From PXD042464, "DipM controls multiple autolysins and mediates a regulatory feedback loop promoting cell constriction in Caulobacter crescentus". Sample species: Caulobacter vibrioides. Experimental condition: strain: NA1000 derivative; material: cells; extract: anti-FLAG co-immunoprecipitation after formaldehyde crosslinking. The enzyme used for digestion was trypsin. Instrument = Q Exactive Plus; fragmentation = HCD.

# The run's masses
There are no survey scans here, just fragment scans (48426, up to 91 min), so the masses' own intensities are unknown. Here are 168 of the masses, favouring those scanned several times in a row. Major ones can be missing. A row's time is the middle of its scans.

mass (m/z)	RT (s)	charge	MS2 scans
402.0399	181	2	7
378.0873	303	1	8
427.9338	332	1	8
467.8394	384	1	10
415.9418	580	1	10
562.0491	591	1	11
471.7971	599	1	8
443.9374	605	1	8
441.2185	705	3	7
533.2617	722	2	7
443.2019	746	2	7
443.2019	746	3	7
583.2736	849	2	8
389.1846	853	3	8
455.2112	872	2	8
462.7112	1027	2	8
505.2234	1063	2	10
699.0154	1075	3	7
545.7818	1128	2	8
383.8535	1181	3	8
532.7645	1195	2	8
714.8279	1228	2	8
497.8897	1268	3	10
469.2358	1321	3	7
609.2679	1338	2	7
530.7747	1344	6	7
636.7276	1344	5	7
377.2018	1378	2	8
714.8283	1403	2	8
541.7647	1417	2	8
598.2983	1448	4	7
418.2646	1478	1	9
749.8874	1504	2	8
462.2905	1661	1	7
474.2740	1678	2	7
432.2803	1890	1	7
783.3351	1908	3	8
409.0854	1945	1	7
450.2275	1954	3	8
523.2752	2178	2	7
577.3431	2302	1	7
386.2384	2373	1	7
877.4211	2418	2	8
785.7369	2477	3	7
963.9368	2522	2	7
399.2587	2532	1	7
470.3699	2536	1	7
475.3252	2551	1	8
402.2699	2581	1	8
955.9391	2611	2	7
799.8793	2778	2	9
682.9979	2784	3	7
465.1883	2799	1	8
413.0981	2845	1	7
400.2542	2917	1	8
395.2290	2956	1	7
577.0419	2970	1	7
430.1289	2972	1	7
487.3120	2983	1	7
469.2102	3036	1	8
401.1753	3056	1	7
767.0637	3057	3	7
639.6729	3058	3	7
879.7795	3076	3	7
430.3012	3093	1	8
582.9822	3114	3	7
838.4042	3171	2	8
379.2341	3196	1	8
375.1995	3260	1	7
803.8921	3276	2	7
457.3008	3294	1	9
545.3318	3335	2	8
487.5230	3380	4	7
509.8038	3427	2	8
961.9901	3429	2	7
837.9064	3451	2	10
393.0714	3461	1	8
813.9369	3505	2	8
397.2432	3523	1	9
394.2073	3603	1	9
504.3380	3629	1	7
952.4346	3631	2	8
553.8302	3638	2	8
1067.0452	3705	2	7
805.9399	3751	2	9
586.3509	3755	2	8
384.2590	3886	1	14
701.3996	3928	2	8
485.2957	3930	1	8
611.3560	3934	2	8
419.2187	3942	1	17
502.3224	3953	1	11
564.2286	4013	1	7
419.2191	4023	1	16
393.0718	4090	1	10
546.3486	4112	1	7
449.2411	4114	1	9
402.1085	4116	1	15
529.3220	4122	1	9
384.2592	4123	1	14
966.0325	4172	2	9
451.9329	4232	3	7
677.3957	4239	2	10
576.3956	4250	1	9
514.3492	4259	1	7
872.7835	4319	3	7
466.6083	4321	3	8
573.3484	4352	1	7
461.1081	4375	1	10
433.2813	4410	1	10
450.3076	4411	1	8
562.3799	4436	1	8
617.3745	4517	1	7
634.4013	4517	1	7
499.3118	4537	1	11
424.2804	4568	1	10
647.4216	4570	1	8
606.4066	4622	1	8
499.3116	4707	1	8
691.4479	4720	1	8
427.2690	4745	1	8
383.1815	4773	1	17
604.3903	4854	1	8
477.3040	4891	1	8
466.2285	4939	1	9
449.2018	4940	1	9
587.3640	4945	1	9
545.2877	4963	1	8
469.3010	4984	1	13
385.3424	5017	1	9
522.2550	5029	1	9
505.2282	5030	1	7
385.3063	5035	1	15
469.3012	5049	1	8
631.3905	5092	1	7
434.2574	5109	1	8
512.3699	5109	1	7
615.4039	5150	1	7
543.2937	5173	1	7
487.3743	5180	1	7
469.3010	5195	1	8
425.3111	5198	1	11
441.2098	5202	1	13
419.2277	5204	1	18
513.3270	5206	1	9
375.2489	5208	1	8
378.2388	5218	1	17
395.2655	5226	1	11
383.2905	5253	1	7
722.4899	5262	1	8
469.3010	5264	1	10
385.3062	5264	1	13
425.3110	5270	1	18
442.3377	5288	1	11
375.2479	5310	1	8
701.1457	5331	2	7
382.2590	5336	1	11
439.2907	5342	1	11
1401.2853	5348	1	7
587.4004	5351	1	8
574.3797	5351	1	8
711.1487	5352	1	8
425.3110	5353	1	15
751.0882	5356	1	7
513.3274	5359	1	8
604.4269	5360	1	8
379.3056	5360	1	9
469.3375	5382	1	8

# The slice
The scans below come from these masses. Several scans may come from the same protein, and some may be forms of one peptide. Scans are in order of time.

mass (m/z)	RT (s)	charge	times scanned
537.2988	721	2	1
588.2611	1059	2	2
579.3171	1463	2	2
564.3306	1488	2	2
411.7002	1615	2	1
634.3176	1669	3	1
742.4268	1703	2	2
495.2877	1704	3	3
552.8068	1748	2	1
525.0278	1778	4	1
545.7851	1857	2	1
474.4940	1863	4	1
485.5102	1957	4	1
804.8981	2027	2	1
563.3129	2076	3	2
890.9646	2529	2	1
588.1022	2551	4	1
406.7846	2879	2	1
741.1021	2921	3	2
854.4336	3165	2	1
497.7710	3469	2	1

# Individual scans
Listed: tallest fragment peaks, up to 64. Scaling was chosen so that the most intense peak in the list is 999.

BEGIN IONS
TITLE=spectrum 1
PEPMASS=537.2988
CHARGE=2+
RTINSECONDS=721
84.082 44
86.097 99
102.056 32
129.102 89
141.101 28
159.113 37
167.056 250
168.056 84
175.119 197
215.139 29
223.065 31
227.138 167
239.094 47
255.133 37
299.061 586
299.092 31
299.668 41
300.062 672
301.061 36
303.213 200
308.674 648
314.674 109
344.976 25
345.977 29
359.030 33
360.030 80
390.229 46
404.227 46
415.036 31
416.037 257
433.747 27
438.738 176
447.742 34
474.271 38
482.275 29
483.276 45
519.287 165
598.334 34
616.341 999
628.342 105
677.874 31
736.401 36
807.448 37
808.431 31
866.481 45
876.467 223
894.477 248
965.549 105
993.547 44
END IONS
Assignment: none found

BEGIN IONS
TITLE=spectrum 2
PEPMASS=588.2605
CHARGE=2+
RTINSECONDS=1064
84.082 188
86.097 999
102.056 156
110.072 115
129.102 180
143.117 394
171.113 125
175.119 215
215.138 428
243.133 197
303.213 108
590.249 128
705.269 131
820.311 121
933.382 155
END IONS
Assignment: LEIDDQGDDR, 0.99
Peak annotations: L/I immonium = 86.097, E immonium = 102.056, y1 = 175.119, a2 = 215.138, b2 = 243.133, y5 = 590.249, y6 = 705.269, y7 = 820.311, y8 = 933.382

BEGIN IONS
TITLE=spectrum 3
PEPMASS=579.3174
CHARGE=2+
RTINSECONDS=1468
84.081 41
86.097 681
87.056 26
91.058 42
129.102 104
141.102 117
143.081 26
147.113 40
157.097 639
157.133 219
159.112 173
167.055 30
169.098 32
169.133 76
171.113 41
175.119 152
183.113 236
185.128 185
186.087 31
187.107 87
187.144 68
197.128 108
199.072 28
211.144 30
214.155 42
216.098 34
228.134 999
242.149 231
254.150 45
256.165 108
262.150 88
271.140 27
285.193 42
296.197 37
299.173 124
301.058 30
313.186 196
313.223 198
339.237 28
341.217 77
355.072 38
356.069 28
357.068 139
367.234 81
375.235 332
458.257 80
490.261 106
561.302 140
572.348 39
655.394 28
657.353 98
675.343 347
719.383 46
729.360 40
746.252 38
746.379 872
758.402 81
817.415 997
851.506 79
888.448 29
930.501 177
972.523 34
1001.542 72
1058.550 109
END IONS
Assignment: VGALAANADLSR, 0.99
Peak annotations: L/I immonium = 86.097, N immonium = 87.056, a2 = 129.102, internal-AA = 143.081, b2 = 157.097, internal-AL-CO = 157.133, y1 = 175.119, internal-AL = 185.128, internal-AN = 186.087, b3 = 228.134, internal-GAL = 242.149, internal-ALA = 256.165, y2 = 262.150, internal-GALA = 313.186, a4 = 313.223, b4 = 341.217, y3 = 375.235, y4 = 490.261, y5 = 561.302, y6 = 675.343, y7 = 746.379, y8 = 817.415, y9 = 930.501, y10 = 1001.542, y11 = 1058.550

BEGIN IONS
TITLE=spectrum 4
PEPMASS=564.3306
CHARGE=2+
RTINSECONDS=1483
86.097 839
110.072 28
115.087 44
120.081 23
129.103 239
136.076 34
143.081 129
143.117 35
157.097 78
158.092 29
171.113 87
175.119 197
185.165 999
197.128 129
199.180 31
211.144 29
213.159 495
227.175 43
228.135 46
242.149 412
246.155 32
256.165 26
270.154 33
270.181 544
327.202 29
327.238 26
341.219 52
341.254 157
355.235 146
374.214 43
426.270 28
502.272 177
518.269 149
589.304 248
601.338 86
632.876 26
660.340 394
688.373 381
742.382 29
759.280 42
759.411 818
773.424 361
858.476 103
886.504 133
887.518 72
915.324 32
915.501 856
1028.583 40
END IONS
Assignment: VLGVASVQQAR, 0.99
Peak annotations: L/I immonium = 86.097, internal-GV-CO = 129.103, internal-LG-CO = 143.117, internal-GV = 157.097, y1-NH3 = 158.092, internal-LG = 171.113, y1 = 175.119, a2 = 185.165, b2 = 213.159, internal-VQ = 228.135, y2 = 246.155, b3 = 270.181, internal-LGVA = 341.219, y3 = 374.214, y4 = 502.272, y5 = 601.338, y6 = 688.373, y7-NH3 = 742.382, y7 = 759.411, y8 = 858.476, y9 = 915.501, y10 = 1028.583
Likely interfering peptide: AAVILAAGQGTR, 2+, precursor 564.33. Ions: b2 = 143.081, b3 = 242.149, b4 = 355.235, y5 = 518.269, y6 = 589.304, y7 = 660.340, y8 = 773.424, y9 = 886.504

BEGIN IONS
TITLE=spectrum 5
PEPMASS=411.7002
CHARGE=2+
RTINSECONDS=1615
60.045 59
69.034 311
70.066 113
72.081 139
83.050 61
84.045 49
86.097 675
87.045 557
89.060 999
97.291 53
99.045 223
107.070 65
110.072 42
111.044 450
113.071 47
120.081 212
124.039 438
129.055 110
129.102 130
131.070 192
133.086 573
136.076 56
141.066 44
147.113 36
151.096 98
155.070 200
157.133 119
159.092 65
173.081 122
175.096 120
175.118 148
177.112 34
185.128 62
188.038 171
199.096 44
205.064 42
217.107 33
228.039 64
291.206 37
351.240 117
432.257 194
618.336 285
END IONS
Assignment: GM[+15.9949]WGLSR, 0.95
Peak annotations: S immonium = 60.045, L/I immonium = 86.097, b2-CH4SO = 141.066, W immonium = 159.092, y1 = 175.118, b2 = 205.064, y4 = 432.257, y5 = 618.336

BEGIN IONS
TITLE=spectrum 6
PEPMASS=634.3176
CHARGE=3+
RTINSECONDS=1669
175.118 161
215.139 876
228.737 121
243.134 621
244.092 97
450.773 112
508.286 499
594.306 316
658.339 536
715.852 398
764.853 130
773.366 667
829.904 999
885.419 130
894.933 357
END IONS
Assignment: LEIDDQGDDRAQVLASR, 0.99
Peak annotations: y1 = 175.118, a2 = 215.139, b2 = 243.134, internal-DQ = 244.092, y8++ = 450.773, y9++ = 508.286, y11++ = 594.306, y12++ = 658.339, y13++ = 715.852, y14-NH3++ = 764.853, y14++ = 773.366, y15++ = 829.904, y16-H2O++ = 885.419

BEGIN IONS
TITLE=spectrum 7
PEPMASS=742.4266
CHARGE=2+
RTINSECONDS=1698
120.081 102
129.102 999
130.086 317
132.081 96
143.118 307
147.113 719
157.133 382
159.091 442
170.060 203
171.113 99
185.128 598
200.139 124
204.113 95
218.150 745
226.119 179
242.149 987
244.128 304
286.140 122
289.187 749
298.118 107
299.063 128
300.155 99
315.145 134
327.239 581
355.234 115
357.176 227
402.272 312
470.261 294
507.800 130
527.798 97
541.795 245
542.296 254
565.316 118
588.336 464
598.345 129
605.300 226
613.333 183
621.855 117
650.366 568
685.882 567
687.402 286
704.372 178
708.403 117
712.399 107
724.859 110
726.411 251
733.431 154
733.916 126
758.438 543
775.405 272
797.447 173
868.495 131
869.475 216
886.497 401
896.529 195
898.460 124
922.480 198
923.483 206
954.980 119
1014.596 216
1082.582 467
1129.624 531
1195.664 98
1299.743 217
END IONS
Assignment: IAGIDKQAVGEIAAK, 0.99
Peak annotations: y1-H2O = 129.102, y1-NH3 = 130.086, internal-GI-CO = 143.118, y1 = 147.113, a2 = 157.133, internal-GI = 171.113, b2 = 185.128, y2-H2O = 200.139, y2 = 218.150, b3 = 242.149, internal-DK = 244.128, internal-GID = 286.140, y3 = 289.187, internal-GEI = 300.155, a4 = 327.239, b4 = 355.234, internal-AGID = 357.176, y4 = 402.272, b5 = 470.261, y10++ = 507.800, b11++ = 541.795, b11++ 13C = 542.296, y11++ = 565.316, y6 = 588.336, y12++ = 621.855, y13++ = 650.366, y14++ = 685.882, y7 = 687.402, b7-H2O = 708.403, b7 = 726.411, precursor-H2O++ = 733.431, precursor-NH3++ = 733.916, y8 = 758.438, b8 = 797.447, y9-H2O = 868.495, y9-NH3 = 869.475, y9 = 886.497, b9 = 896.529, y10 = 1014.596, b11 = 1082.582, y11 = 1129.624, b12 = 1195.664

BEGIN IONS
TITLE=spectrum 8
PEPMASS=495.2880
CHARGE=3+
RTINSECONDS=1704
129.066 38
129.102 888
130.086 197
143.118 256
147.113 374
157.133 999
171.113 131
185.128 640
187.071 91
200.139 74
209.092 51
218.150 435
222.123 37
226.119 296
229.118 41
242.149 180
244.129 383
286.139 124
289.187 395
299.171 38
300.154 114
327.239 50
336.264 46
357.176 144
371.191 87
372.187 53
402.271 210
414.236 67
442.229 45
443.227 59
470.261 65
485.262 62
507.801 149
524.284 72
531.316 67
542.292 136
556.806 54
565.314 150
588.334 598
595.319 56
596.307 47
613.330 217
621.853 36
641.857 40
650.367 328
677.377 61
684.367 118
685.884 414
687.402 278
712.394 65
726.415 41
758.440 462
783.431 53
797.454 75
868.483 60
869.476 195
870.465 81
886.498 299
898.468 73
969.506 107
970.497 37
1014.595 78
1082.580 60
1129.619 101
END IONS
Same neutral mass as scan 7, at another charge and at about the same time. Shared peaks include scan 7's y9, y10, y10++, y11, y11++, y12++, y13++ and y14++.
Assignment: IAGIDKQAVGEIAAK, 0.99
Peak annotations: internal-AG = 129.066, y1-H2O = 129.102, y1-NH3 = 130.086, internal-GI-CO = 143.118, y1 = 147.113, a2 = 157.133, internal-GI = 171.113, b2 = 185.128, internal-GE = 187.071, y2-H2O = 200.139, y2 = 218.150, internal-ID = 229.118, b3 = 242.149, internal-DK = 244.129, internal-GID = 286.139, y3 = 289.187, internal-QAV = 299.171, internal-GEI = 300.154, internal-AGID = 357.176, internal-GEIA = 371.191, internal-DKQ = 372.187, y4 = 402.271, internal-GIDK = 414.236, internal-DKQA = 443.227, b5 = 470.261, y10++ = 507.801, y5 = 531.316, y11-NH3++ = 556.806, y11++ = 565.314, y6 = 588.334, y12++ = 621.853, y13-NH3++ = 641.857, y13++ = 650.367, y14-NH3++ = 677.377, y14++ = 685.884, y7 = 687.402, b7 = 726.415, y8 = 758.440, b8 = 797.454, y9-H2O = 868.483, y9-NH3 = 869.476, y9 = 886.498, y10 = 1014.595, b11 = 1082.580, y11 = 1129.619

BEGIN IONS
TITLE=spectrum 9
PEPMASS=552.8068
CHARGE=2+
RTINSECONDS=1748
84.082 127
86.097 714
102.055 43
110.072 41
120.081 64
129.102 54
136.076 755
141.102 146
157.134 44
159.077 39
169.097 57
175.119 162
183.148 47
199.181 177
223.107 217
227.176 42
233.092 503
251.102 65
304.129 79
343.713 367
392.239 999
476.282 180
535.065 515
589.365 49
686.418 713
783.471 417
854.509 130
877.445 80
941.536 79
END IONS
Assignment: YSAPPLTTVR, 0.99
Peak annotations: L/I immonium = 86.097, Y immonium = 136.076, internal-AP-CO = 141.102, internal-SA = 159.077, internal-AP = 169.097, y1 = 175.119, a2 = 223.107, b2-H2O = 233.092, b2 = 251.102, b3-H2O = 304.129, y6++ = 343.713, y7++ = 392.239, y4 = 476.282, y5 = 589.365, y6 = 686.418, y7 = 783.471, y8 = 854.509, y9 = 941.536

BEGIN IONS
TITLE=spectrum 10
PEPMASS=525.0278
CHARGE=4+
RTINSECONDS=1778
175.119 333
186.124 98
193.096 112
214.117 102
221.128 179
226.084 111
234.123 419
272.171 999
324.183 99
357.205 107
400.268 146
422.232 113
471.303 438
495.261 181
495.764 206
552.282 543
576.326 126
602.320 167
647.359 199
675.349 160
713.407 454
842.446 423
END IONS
Assignment: AKGKDFTFVNFENQAKPR, 0.99
Peak annotations: y1 = 175.119, internal-KG = 186.124, internal-VN = 214.117, y2 = 272.171, b6++ = 324.183, y6++ = 357.205, y3 = 400.268, y4 = 471.303, y8++ = 495.261, y8++ 13C = 495.764, y9++ = 552.282, y11++ = 675.349, y6 = 713.407, y7 = 842.446

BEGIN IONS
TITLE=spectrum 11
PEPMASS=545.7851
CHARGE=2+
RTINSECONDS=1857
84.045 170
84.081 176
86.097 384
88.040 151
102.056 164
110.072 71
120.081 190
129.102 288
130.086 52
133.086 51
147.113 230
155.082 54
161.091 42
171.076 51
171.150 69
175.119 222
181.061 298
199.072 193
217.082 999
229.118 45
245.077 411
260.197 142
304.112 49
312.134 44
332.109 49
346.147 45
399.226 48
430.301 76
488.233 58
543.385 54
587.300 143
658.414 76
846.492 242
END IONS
Assignment: DESTDLAVIK, 0.99
Peak annotations: E-H2O immonium = 84.045, K-NH3 immonium = 84.081, L/I immonium = 86.097, a1 = 88.040, E immonium = 102.056, y1-H2O = 129.102, y1-NH3 = 130.086, y1 = 147.113, a2 = 217.082, internal-DL = 229.118, b2 = 245.077, y2 = 260.197, a3 = 304.112, b3 = 332.109, internal-DLAV = 399.226, y4 = 430.301, y5 = 543.385, y6 = 658.414, y8 = 846.492

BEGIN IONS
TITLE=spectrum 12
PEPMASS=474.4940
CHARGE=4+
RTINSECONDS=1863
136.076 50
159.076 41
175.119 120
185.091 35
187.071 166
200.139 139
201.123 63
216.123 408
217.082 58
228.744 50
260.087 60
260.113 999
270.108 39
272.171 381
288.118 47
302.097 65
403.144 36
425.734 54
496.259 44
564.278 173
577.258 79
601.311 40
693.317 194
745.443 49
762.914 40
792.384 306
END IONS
Assignment: VKADFDEVAKVEYEPR, 0.90
Peak annotations: Y immonium = 136.076, y1 = 175.119, y2 = 272.171, y8++ = 496.259, y4 = 564.278, y10-H2O++ = 601.311, y5 = 693.317, y6 = 792.384

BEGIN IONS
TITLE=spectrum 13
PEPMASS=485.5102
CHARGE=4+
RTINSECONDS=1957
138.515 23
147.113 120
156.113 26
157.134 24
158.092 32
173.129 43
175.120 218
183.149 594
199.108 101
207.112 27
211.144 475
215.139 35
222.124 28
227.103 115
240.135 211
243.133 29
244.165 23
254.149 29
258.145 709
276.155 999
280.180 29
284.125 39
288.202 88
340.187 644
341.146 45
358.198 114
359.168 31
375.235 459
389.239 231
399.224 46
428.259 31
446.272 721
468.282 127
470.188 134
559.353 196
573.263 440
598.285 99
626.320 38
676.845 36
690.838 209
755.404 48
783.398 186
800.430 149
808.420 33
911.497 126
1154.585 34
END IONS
Assignment: SDRVDPLKPEGGELASLR, 0.99
Peak annotations: y1-NH3 = 158.092, y1 = 175.120, y5++ = 280.180, internal-PEG = 284.125, y2 = 288.202, internal-PEGG = 341.146, b3 = 359.168, y3 = 375.235, y4-H2O = 428.259, y4 = 446.272, internal-LKPE = 468.282, internal-PEGGE = 470.188, y5 = 559.353, b5 = 573.263, b12++ = 626.320, b13++ = 690.838, a7 = 755.404, b7 = 783.398, b8 = 911.497

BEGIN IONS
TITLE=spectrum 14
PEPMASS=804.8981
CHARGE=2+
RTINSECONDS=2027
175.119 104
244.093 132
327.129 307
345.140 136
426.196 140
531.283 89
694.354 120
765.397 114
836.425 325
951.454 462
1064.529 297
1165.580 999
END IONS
Assignment: GGETVTIDAAYVQER, 0.99
Peak annotations: y1 = 175.119, b3 = 244.093, b4-H2O = 327.129, b4 = 345.140, b5-H2O = 426.196, y4 = 531.283, y5 = 694.354, y6 = 765.397, y7 = 836.425, y8 = 951.454, y9 = 1064.529, y10 = 1165.580

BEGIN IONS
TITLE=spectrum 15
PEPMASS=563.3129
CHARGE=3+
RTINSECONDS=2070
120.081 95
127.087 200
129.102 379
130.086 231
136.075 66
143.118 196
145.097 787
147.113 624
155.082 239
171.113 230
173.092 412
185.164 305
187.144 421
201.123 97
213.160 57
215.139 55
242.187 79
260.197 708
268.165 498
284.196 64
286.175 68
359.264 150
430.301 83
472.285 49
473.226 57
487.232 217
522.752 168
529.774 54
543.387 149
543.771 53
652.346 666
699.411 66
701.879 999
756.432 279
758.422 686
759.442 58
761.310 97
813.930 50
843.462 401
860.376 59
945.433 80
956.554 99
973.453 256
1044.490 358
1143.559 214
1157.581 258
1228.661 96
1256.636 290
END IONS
Relative to scan 11, the neutral mass is about 597.36 Da heavier. Shared peaks include scan 11's y1, y2, y4 and y5.
Assignment: ATLVGRDESTDLAVIK, 0.98
Peak annotations: y1-H2O = 129.102, y1-NH3 = 130.086, internal-AV-CO = 143.118, a2 = 145.097, y1 = 147.113, b2-H2O = 155.082, internal-AV = 171.113, b2 = 173.092, internal-LV-CO = 185.164, internal-TL-CO = 187.144, internal-LV = 213.160, internal-TL = 215.139, y2-H2O = 242.187, y2 = 260.197, b3-H2O = 268.165, internal-LAV = 284.196, b3 = 286.175, y3 = 359.264, y4 = 430.301, y5 = 543.387, y12++ = 652.346, y13++ = 701.879, y14++ = 758.422, y11-H2O = 1228.661

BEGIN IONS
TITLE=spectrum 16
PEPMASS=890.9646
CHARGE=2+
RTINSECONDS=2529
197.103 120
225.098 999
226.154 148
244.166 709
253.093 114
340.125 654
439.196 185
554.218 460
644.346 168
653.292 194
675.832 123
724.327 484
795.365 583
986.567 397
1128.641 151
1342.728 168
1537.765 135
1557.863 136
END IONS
Assignment: SHDVDVAAPAGVTFAVPK, 0.90
Peak annotations: a2 = 197.103, b2 = 225.098, y2-H2O = 226.154, y2 = 244.166, internal-HD = 253.093, b3 = 340.125, b4 = 439.196, b5 = 554.218, b6 = 653.292, b7 = 724.327, b8 = 795.365, y10 = 986.567, y12 = 1128.641, y14 = 1342.728, b16 = 1537.765

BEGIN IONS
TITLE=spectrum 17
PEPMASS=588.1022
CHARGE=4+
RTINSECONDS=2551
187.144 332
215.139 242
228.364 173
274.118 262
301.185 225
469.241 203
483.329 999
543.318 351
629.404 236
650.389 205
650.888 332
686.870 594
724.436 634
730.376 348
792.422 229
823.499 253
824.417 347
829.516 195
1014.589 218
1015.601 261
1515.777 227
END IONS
Assignment: KAVAIPSGVQVTLAGQTVTVKGPK, 0.90
Peak annotations: internal-TL-CO = 187.144, internal-TL = 215.139, y3 = 301.185, internal-PSGVQ = 469.241, b5 = 483.329, y11++ = 543.318, y6 = 629.404, y13++ = 650.389, b8 = 724.436, b9 = 823.499, y8 = 829.516, y10 = 1014.589, y10 13C = 1015.601

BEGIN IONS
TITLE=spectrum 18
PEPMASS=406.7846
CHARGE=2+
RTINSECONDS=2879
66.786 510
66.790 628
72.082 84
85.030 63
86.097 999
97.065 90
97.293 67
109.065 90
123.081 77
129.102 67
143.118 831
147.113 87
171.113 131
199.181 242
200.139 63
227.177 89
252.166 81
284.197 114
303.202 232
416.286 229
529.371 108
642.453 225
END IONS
Assignment: GLLIIGVK, 0.99
Peak annotations: V immonium = 72.082, L/I immonium = 86.097, y1-H2O = 129.102, a2 = 143.118, y1 = 147.113, b2 = 171.113, internal-LL-CO = 199.181, internal-LL = 227.177, b3 = 284.197, y3 = 303.202, y4 = 416.286, y5 = 529.371, y6 = 642.453

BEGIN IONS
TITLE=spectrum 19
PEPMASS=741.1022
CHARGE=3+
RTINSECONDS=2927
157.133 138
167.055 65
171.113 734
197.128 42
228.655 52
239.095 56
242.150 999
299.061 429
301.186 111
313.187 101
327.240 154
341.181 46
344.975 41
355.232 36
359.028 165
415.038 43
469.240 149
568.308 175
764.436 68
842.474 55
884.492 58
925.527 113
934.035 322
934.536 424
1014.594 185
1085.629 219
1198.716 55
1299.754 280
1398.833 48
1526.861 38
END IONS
Against scan 17, this peptide measures about 128.09 Da lighter. Shared peaks include scan 17's y3 and y10. Moved by the same mass: that scan's b5 to 355.232 (b4 here).
Assignment: AVAIPSGVQVTLAGQTVTVKGPK, 0.90
Peak annotations: b2 = 171.113, b3 = 242.150, y3 = 301.186, a4 = 327.240, internal-PSGV = 341.181, b4 = 355.232, internal-PSGVQ = 469.240, internal-PSGVQV = 568.308, y19-NH3++ = 925.527, y19++ = 934.035, y19++ 13C = 934.536, y10 = 1014.594, y11 = 1085.629, y12 = 1198.716, y13 = 1299.754, y14 = 1398.833

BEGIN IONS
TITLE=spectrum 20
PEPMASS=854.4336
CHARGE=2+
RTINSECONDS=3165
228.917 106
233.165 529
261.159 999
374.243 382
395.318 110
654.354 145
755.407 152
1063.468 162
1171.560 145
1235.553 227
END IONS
Assignment: LFLVTAEDTPDALM[+15.9949]R, 0.90
Peak annotations: a2 = 233.165, b2 = 261.159, b3 = 374.243, y6-CH4SO = 654.354, y7-CH4SO = 755.407, y9 = 1063.468, y11-CH4SO = 1171.560, y11 = 1235.553

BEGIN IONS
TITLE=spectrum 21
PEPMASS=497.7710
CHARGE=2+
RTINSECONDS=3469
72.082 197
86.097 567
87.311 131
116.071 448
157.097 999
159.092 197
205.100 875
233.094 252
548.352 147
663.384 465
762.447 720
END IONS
Assignment: TMVDLLFR, 0.90
Peak annotations: V immonium = 72.082, L/I immonium = 86.097, a2 = 205.100, b2 = 233.094, y4 = 548.352, y5 = 663.384, y6 = 762.447

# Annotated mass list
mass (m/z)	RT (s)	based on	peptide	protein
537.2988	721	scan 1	not assigned	-
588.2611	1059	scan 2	LEIDDQGDDR	ACT domain protein (A0A0H3C6G6)
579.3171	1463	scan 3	VGALAANADLSR	hslU
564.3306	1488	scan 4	VLGVASVQQAR	ACT domain protein (A0A0H3C6G6)
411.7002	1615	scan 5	GM[+15.9949]WGLSR	rplF
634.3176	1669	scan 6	LEIDDQGDDRAQVLASR	ACT domain protein (A0A0H3C6G6)
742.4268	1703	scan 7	IAGIDKQAVGEIAAK	rplF
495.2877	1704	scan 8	IAGIDKQAVGEIAAK	rplF
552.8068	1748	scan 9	YSAPPLTTVR	LacI-family transcriptional regulator SucR (A0A0H3C7J3)
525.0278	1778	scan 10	AKGKDFTFVNFENQAKPR	DegP/HtrA-family serine protease (A0A0H3CA51)
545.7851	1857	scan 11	DESTDLAVIK	DegP/HtrA-family serine protease (A0A0H3CA51)
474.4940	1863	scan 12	VKADFDEVAKVEYEPR	infC
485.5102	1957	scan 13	SDRVDPLKPEGGELASLR	ACT domain protein (A0A0H3C6G6)
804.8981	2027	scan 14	GGETVTIDAAYVQER	hslU
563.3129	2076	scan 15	ATLVGRDESTDLAVIK	DegP/HtrA-family serine protease (A0A0H3CA51)
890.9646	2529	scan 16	SHDVDVAAPAGVTFAVPK	rplF
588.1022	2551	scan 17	KAVAIPSGVQVTLAGQTVTVKGPK	rplF
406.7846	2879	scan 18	GLLIIGVK	DegP/HtrA-family serine protease (A0A0H3CA51)
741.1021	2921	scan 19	AVAIPSGVQVTLAGQTVTVKGPK	rplF
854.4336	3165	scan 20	LFLVTAEDTPDALM[+15.9949]R	ACT domain protein (A0A0H3C6G6)
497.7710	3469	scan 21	TMVDLLFR	LacI-family transcriptional regulator SucR (A0A0H3C7J3)

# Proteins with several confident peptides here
- Scans 2, 4, 6, 13 and 20: 5 peptides of ACT domain protein (CCNA_01092, A0A0H3C6G6). These scans cover residues 6-23, 26-51 and 68-84 of its 100 residues.
- Scans 3 and 14: 2 peptides of ATP-dependent protease ATPase subunit HslU (hslU, B8GW06). These scans cover residues 401-427 of its 430 residues.
- Scans 5, 7, 8, 16, 17 and 19: 5 peptides of Large ribosomal subunit protein uL6 (rplF, B8H4E9). These scans cover residues 7-30, 63-69, 110-127 and 133-147 of its 177 residues.
- Scans 9 and 21: 2 peptides of LacI-family transcriptional regulator SucR (CCNA_01195, A0A0H3C7J3). These scans cover residues 295-304 and 313-320 of its 341 residues.
- Scans 10, 11, 15 and 18: 4 peptides of DegP/HtrA-family serine protease (CCNA_02846, A0A0H3CA51). These scans cover residues 166-181, 187-204 and 459-466 of its 530 residues.